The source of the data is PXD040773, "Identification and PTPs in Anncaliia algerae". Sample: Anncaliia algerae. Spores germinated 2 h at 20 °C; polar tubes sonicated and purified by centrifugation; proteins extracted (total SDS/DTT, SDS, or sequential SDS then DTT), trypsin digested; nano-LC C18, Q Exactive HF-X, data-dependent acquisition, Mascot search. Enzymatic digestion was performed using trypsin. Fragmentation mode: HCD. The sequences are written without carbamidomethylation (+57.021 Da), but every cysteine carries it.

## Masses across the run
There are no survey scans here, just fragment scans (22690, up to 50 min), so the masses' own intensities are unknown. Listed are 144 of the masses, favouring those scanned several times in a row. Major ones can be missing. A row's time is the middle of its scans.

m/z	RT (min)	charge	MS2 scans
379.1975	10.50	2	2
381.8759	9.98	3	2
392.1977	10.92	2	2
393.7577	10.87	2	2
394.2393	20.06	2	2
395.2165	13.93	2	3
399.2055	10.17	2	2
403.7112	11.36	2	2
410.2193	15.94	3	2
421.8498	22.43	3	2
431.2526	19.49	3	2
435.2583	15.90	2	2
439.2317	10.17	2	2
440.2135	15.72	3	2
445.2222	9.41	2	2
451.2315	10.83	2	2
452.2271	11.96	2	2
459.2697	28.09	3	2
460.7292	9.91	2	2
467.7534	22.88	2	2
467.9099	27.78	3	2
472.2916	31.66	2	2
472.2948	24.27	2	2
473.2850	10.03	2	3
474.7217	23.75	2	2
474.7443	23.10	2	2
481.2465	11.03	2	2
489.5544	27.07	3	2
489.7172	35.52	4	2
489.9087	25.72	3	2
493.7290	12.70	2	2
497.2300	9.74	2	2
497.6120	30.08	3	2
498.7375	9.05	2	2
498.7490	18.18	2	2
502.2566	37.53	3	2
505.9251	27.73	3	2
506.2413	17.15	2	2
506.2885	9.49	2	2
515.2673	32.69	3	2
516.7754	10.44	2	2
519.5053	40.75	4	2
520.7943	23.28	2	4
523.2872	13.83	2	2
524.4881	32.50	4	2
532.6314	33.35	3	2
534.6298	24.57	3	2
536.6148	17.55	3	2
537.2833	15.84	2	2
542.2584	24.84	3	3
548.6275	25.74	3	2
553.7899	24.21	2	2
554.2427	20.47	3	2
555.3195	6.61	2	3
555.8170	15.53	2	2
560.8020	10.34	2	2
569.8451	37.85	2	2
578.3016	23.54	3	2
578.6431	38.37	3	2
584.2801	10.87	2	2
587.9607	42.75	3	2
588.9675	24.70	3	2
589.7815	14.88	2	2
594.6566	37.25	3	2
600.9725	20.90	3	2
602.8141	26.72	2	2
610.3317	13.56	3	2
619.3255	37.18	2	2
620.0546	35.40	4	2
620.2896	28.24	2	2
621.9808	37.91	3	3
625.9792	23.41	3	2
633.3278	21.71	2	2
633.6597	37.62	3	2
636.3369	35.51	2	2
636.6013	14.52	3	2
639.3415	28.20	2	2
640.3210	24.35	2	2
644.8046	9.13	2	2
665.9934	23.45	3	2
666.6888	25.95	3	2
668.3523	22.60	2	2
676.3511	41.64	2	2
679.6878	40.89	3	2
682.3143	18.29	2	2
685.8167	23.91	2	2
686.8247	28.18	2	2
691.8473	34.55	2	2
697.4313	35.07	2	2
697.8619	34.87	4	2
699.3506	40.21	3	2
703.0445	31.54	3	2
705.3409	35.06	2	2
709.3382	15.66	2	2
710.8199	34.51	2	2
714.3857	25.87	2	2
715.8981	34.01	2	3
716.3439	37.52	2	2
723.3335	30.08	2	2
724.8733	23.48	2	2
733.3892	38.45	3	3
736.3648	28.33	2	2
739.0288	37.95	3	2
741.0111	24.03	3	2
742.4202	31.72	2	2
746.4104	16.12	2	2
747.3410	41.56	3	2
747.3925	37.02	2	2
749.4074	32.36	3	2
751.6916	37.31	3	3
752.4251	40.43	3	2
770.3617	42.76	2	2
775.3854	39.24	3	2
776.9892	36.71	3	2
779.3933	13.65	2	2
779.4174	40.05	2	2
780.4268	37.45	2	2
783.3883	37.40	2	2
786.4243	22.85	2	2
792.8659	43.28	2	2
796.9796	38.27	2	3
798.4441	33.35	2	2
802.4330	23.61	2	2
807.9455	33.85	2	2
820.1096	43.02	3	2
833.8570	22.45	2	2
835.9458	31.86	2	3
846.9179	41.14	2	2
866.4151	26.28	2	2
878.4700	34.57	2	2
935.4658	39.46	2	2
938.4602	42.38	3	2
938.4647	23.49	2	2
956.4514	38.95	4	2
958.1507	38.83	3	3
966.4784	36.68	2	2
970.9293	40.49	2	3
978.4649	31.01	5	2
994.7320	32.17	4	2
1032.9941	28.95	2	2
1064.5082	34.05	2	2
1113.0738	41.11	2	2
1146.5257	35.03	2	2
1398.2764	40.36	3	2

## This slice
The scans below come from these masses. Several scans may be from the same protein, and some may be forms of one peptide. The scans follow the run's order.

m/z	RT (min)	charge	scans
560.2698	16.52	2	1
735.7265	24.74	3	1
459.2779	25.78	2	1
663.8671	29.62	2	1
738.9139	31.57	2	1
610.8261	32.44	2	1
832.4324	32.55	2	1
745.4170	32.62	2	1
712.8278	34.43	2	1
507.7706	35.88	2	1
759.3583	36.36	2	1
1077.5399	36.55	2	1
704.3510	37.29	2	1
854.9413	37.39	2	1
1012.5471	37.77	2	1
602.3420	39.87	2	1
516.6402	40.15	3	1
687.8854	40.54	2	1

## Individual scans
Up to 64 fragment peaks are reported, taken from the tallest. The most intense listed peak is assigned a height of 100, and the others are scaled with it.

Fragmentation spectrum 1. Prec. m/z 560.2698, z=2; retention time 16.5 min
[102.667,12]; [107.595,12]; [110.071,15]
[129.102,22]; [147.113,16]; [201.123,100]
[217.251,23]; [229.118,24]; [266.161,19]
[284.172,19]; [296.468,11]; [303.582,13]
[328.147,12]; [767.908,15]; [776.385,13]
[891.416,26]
Call: DLDYSEIHK, 99%
Source protein: ADF-H domain-containing protein (H312_00994, A0A059F3N3)
Marked peaks: 110.071 [imm. H] | 129.102 [y1-H2O+] | 147.113 [y1+] | 201.123 [a2+] | 229.118 [b2+] | 266.161 [y2-H2O+] | 284.172 [y2+] | 776.385 [y6+] | 891.416 [y7+]

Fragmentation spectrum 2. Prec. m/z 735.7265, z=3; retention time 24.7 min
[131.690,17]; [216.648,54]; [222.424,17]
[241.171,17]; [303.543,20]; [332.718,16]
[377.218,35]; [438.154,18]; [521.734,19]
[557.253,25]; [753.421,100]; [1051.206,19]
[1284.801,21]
Call: VAYEEAHNQAILLPPTSPVR, 60%
Source protein: 14-3-3 domain-containing protein (H312_02084, A0A059F091), if the peptide is right
Marked peaks: 377.218 [y7++] | 521.734 [b9++] | 557.253 [b10++] | 753.421 [y7+]

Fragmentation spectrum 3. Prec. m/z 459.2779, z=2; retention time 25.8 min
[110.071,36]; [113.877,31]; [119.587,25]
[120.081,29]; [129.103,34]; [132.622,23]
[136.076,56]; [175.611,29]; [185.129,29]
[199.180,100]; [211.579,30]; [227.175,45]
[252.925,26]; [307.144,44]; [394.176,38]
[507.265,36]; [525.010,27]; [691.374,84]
Call: LLALLSCK, 99%
Source protein: ethanolamine-phosphate cytidylyltransferase (H312_03521, A0A059EW26)
Marked peaks: 129.103 [y1-H2O+] | 185.129 [int. LA] | 199.180 [a2+] | 227.175 [b2+] | 307.144 [y2+] | 394.176 [y3+] | 507.265 [y4+] | 691.374 [y6+]

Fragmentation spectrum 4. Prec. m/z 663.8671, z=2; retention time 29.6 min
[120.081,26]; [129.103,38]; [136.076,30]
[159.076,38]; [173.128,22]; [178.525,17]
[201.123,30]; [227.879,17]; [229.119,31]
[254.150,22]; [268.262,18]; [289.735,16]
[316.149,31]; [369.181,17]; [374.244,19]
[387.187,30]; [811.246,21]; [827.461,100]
Call: ASLDLPDQLGVAK, 90%
Source protein: ADF-H domain-containing protein (H312_00994, A0A059F3N3)
Marked peaks: 129.103 [y1-H2O+] | 159.076 [b2+] | 201.123 [y2-NH3+] | 229.119 [int. LD] | 254.150 [b3-H2O+] | 316.149 [int. SLD] | 369.181 [b4-H2O+] | 374.244 [y4+] | 387.187 [b4+] | 827.461 [y8+]

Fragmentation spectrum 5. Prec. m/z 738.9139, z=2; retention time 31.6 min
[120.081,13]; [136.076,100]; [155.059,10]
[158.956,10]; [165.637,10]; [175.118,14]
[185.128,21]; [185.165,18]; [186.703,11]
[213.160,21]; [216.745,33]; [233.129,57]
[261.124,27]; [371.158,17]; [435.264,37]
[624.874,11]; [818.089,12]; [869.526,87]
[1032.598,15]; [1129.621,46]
Call: LAYPYPGSINLIR, 90%
Source protein: Pyrimidine 5'-nucleotidase (H312_01582, A0A059F1J9)
Marked peaks: 136.076 [imm. Y] | 175.118 [y1+] | 185.128 [b2+] | 233.129 [int. YP-CO] | 261.124 [int. YP] | 435.264 [y8++] | 869.526 [y8+] | 1032.598 [y9+] | 1129.621 [y10+]

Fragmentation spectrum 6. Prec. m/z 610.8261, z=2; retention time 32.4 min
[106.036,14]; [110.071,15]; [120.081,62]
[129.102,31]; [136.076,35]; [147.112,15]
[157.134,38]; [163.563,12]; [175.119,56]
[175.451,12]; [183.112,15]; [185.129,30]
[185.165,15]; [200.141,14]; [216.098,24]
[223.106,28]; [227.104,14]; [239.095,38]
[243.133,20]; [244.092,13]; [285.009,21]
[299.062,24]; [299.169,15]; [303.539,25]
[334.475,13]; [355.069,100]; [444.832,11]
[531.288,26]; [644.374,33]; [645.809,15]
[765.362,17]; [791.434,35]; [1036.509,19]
Call: ALNMFLEINR, 99%
Source protein: ethanolamine-phosphate cytidylyltransferase (H312_03521, A0A059EW26)
Marked peaks: 120.081 [imm. F] | 157.134 [a2+] | 175.119 [y1+] | 185.129 [b2+] | 299.169 [b3+] | 531.288 [y4+] | 644.374 [y5+] | 791.434 [y6+] | 1036.509 [y8+]

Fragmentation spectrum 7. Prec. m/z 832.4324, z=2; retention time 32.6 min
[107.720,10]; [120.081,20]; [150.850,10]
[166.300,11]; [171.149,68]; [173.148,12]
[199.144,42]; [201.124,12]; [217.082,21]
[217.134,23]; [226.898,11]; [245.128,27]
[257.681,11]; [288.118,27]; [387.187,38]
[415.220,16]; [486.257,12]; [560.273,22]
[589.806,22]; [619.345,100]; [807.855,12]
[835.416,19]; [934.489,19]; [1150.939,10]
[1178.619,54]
Call: VVTDAPFVTDPEFVK, 90%
Source protein: ethanolamine-phosphate cytidylyltransferase (H312_03521, A0A059EW26)
Marked peaks: 120.081 [imm. F] | 171.149 [a2+] | 199.144 [b2+] | 201.124 [int. VT] | 217.082 [int. TD] | 217.134 [int. PF-CO] | 245.128 [int. PF] | 288.118 [int. TDA] | 387.187 [int. VTDA] | 415.220 [b4+] | 486.257 [b5+] | 560.273 [int. PFVTD] | 589.806 [y10++] | 619.345 [y5+] | 835.416 [y7+] | 934.489 [y8+] | 1178.619 [y10+]

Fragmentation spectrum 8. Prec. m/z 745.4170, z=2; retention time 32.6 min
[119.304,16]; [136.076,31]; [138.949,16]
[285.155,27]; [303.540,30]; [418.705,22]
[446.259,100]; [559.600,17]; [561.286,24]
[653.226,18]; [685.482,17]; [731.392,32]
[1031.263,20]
Call: GLNYVLVAVDPTTK, 90%
Source protein: Proteasome subunit beta (H312_02979, A0A059EX83)
Marked peaks: 136.076 [imm. Y] | 285.155 [b3+] | 446.259 [y4+] | 561.286 [y5+] | 731.392 [y7+]

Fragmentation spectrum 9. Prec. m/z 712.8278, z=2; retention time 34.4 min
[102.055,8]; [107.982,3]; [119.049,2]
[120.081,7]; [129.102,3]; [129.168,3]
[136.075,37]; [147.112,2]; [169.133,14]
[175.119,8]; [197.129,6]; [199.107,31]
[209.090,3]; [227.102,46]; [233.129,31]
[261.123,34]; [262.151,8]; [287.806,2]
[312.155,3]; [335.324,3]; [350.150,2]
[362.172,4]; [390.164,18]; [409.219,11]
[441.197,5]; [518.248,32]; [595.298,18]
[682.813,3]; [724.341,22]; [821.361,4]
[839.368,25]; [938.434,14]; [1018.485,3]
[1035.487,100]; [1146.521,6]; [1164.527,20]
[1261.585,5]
Call: YPEPVDEWFSR, 99%
Source protein: Glycoside hydrolase family 19 catalytic domain-containing protein (H312_01834, A0A059F0N9)
Marked peaks: 102.055 [imm. E] | 120.081 [imm. F] | 136.075 [imm. Y] | 169.133 [int. PV-CO] | 175.119 [y1+] | 197.129 [int. PV] | 199.107 [int. PE-CO] | 209.090 [int. PE-H2O] | 227.102 [int. PE] | 233.129 [a2+] | 261.123 [b2+] | 262.151 [y2+] | 312.155 [int. PVD] | 362.172 [a3+] | 390.164 [b3+] | 409.219 [y3+] | 441.197 [int. EPVD] | 518.248 [y8++] | 595.298 [y4+] | 724.341 [y5+] | 821.361 [y6-H2O+] | 839.368 [y6+] | 938.434 [y7+] | 1035.487 [y8+] | 1146.521 [y9-H2O+] | 1164.527 [y9+] | 1261.585 [y10+]

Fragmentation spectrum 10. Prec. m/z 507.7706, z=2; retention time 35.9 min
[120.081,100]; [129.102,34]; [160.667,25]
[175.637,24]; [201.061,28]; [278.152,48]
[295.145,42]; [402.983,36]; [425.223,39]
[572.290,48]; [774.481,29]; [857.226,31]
Call: ESLIFFMK, 90%
Source protein: 14-3-3 domain-containing protein (H312_02084, A0A059F091)
Marked peaks: 120.081 [imm. F] | 129.102 [y1-H2O+] | 278.152 [y2+] | 295.145 [int. FF] | 425.223 [y3+] | 572.290 [y4+]

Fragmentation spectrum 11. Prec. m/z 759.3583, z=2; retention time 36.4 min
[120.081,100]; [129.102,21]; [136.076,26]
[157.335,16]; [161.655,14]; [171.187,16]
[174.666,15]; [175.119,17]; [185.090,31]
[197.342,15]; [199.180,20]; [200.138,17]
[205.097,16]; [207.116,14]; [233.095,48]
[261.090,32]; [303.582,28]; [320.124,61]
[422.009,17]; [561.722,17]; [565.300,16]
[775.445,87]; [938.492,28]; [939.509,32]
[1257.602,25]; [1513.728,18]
Call: EMFGDYPILNYR, 90%
Source protein: ethanolamine-phosphate cytidylyltransferase (H312_03521, A0A059EW26)
Marked peaks: 120.081 [imm. F] | 136.076 [imm. Y] | 175.119 [y1+] | 205.097 [int. FG] | 233.095 [a2+] | 261.090 [b2+] | 565.300 [y4+] | 775.445 [y6+] | 938.492 [y7+] | 1257.602 [y10+]

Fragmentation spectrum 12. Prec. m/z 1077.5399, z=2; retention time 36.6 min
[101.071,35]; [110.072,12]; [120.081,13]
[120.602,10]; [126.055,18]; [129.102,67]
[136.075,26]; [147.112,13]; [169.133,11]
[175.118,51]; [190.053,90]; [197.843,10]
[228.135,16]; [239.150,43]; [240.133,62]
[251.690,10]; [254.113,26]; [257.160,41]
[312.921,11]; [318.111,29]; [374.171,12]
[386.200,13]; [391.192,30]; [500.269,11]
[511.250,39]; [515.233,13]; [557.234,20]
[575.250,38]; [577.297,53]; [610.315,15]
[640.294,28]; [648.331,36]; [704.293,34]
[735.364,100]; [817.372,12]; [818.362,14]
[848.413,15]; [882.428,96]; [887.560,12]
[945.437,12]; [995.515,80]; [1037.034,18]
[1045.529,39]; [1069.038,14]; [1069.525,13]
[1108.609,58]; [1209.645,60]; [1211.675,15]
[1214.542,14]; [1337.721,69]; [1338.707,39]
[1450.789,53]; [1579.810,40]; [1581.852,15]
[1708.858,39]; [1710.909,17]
Call: [+42.0106]-M[+15.9949]QKEELQTLLFSASVSER, 99%
Source protein: 14-3-3 domain-containing protein (H312_02084, A0A059F091)
Marked peaks: 101.071 [imm. Q] | 120.081 [imm. F] | 175.118 [y1+] | 190.053 [b1+] | 254.113 [b2-CH4SO+] | 257.160 [int. QK] | 318.111 [b2+] | 374.171 [y3-NH3+] | 386.200 [int. QKE] | 391.192 [y3+] | 500.269 [int. KEEL] | 511.250 [b4-CH4SO+] | 557.234 [b4-H2O+] | 575.250 [b4+] | 577.297 [y5+] | 640.294 [b5-CH4SO+] | 648.331 [y6+] | 704.293 [b5+] | 735.364 [y7+] | 817.372 [b6+] | 882.428 [y8+] | 945.437 [b7+] | 995.515 [y9+] | 1069.038 [p-NH3++] | 1108.609 [y10+] | 1209.645 [y11+] | 1337.721 [y12+] | 1450.789 [y13+] | 1579.810 [y14+] | 1708.858 [y15+]

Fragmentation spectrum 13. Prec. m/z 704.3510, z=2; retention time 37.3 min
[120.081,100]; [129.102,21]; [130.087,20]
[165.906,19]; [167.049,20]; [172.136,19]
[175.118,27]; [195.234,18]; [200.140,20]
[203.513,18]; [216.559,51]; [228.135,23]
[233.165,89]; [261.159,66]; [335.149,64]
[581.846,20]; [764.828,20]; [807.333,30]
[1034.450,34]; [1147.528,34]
Call: FLLNIDELDCR, 99%
Source protein: Proteasome subunit beta (H312_02979, A0A059EX83)
Marked peaks: 120.081 [imm. F] | 175.118 [y1+] | 200.140 [int. LN-CO] | 228.135 [int. LN] | 233.165 [a2+] | 261.159 [b2+] | 335.149 [y2+] | 807.333 [y6+] | 1034.450 [y8+] | 1147.528 [y9+]

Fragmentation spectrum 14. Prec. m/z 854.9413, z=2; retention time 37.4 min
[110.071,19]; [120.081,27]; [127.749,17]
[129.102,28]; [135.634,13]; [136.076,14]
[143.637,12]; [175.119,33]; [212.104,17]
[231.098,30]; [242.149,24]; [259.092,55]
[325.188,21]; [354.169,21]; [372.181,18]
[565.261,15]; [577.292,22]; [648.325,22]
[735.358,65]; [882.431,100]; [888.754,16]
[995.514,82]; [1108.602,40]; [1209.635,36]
Relative to scan 12, the neutral mass is about 445.20 Da lighter. The peaks in common include that scan's y1+, y5+, y6+, y7+, y8+, y9+, y10+ and y11+. Shifted by that mass: that scan's b5+ to 259.092 (b2+ here), b6+ to 372.181 (b3+ here).
Call: EELQTLLFSASVSER, 99%
Source protein: 14-3-3 domain-containing protein (H312_02084, A0A059F091)
Marked peaks: 120.081 [imm. F] | 175.119 [y1+] | 231.098 [a2+] | 242.149 [int. LQ] | 259.092 [b2+] | 354.169 [b3-H2O+] | 372.181 [b3+] | 577.292 [y5+] | 648.325 [y6+] | 735.358 [y7+] | 882.431 [y8+] | 995.514 [y9+] | 1108.602 [y10+] | 1209.635 [y11+]

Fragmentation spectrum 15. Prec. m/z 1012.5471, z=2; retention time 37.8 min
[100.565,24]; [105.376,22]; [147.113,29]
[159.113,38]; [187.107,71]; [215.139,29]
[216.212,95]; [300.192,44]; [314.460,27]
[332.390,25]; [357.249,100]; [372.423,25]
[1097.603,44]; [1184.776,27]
Call: SVITPDSNIDLNELGVPIK, 90%
Source protein: DNA-directed RNA polymerase subunit (H312_02030, A0A059EZZ3)
Marked peaks: 147.113 [y1+] | 159.113 [a2+] | 187.107 [b2+] | 215.139 [int. IT] | 300.192 [b3+] | 357.249 [y3+] | 1097.603 [y10+]

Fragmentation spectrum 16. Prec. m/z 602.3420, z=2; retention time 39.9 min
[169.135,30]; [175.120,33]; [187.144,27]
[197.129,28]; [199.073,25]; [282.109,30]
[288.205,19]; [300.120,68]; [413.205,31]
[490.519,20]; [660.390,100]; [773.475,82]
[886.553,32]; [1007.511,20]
Call: DTTLIMQLIR, 99%
Source protein: 14-3-3 domain-containing protein (H312_02084, A0A059F091)
Marked peaks: 175.120 [y1+] | 199.073 [b2-H2O+] | 288.205 [y2+] | 300.120 [b3-H2O+] | 413.205 [b4-H2O+] | 660.390 [y5+] | 773.475 [y6+] | 886.553 [y7+]

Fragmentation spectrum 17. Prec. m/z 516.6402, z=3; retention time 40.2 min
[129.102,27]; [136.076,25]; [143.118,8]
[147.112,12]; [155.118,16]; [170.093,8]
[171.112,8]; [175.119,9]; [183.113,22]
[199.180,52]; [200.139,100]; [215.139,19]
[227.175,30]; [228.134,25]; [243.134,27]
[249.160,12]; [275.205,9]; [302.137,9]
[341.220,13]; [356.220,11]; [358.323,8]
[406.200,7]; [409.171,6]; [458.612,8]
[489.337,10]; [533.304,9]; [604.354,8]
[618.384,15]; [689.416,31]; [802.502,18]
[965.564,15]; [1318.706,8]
Call: NLLLEYIAETLKK, 99%
Source protein: DNA-directed RNA polymerase subunit (H312_02030, A0A059EZZ3)
Marked peaks: 129.102 [y1-H2O+] | 136.076 [imm. Y] | 147.112 [y1+] | 199.180 [int. LL-CO] | 200.139 [a2+] | 215.139 [int. TL] | 227.175 [int. LL] | 228.134 [b2+] | 243.134 [int. LE] | 275.205 [y2+] | 302.137 [int. AET] | 341.220 [b3+] | 356.220 [int. LLE] | 406.200 [int. LEY] | 489.337 [y4+] | 604.354 [y10++] | 618.384 [y5+] | 689.416 [y6+] | 802.502 [y7+] | 965.564 [y8+]

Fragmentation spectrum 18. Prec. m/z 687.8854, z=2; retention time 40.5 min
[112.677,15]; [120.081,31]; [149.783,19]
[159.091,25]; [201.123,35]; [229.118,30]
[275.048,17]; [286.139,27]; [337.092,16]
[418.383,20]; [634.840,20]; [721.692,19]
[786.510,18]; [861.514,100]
Call: VEGLDPLYLLSR, 90%
Source protein: ATP-dependent RNA helicase DOB1 (H312_00471, A0A059F4R9)
Marked peaks: 201.123 [a2+] | 229.118 [b2+] | 286.139 [b3+] | 861.514 [y7+]

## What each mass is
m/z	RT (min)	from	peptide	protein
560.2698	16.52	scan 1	DLDYSEIHK	ADF-H domain-containing protein (A0A059F3N3)
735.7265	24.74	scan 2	VAYEEAHNQAILLPPTSPVR (uncertain)	14-3-3 domain-containing protein (A0A059F091), if the peptide is right
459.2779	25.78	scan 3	LLALLSCK	ethanolamine-phosphate cytidylyltransferase (A0A059EW26)
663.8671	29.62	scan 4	ASLDLPDQLGVAK	ADF-H domain-containing protein (A0A059F3N3)
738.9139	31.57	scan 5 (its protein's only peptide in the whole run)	LAYPYPGSINLIR	Pyrimidine 5'-nucleotidase (A0A059F1J9) (rests on one peptide)
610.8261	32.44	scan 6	ALNMFLEINR	ethanolamine-phosphate cytidylyltransferase (A0A059EW26)
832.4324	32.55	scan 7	VVTDAPFVTDPEFVK	ethanolamine-phosphate cytidylyltransferase (A0A059EW26)
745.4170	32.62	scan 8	GLNYVLVAVDPTTK	Proteasome subunit beta (A0A059EX83)
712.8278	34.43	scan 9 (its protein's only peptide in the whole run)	YPEPVDEWFSR	Glycoside hydrolase family 19 catalytic domain-containing protein (A0A059F0N9) (rests on one peptide)
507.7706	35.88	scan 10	ESLIFFMK	14-3-3 domain-containing protein (A0A059F091)
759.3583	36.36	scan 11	EMFGDYPILNYR	ethanolamine-phosphate cytidylyltransferase (A0A059EW26)
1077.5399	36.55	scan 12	[+42.0106]-M[+15.9949]QKEELQTLLFSASVSER	14-3-3 domain-containing protein (A0A059F091)
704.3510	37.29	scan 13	FLLNIDELDCR	Proteasome subunit beta (A0A059EX83)
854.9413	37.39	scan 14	EELQTLLFSASVSER	14-3-3 domain-containing protein (A0A059F091)
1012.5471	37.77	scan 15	SVITPDSNIDLNELGVPIK	DNA-directed RNA polymerase subunit (A0A059EZZ3)
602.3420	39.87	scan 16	DTTLIMQLIR	14-3-3 domain-containing protein (A0A059F091)
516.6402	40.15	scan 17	NLLLEYIAETLKK	DNA-directed RNA polymerase subunit (A0A059EZZ3)
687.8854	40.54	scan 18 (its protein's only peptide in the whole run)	VEGLDPLYLLSR	ATP-dependent RNA helicase DOB1 (A0A059F4R9) (rests on one peptide)

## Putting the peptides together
- Scans 1 and 4: 2 peptides of ADF-H domain-containing protein (H312_00994, A0A059F3N3). These scans cover residues 118-130 and 139-147 of its 155 residues.
- Scans 3, 6, 7 and 11: 4 peptides of ethanolamine-phosphate cytidylyltransferase (H312_03521, A0A059EW26). These scans cover residues 55-69, 97-106, 191-202 and 205-212 of its 291 residues.
- Scans 8 and 13: 2 peptides of Proteasome subunit beta (H312_02979, A0A059EX83). These scans cover residues 5-18 and 159-169 of its 184 residues.
- Scans 10, 12, 14 and 16: 4 peptides of 14-3-3 domain-containing protein (H312_02084, A0A059F091). These scans cover residues 1-18, 123-130 and 222-231 of its 264 residues. Scan 2 may belong here too.
- Scans 15 and 17: 2 peptides of DNA-directed RNA polymerase subunit (H312_02030, A0A059EZZ3). These scans cover residues 324-342 and 1161-1173 of its 1616 residues.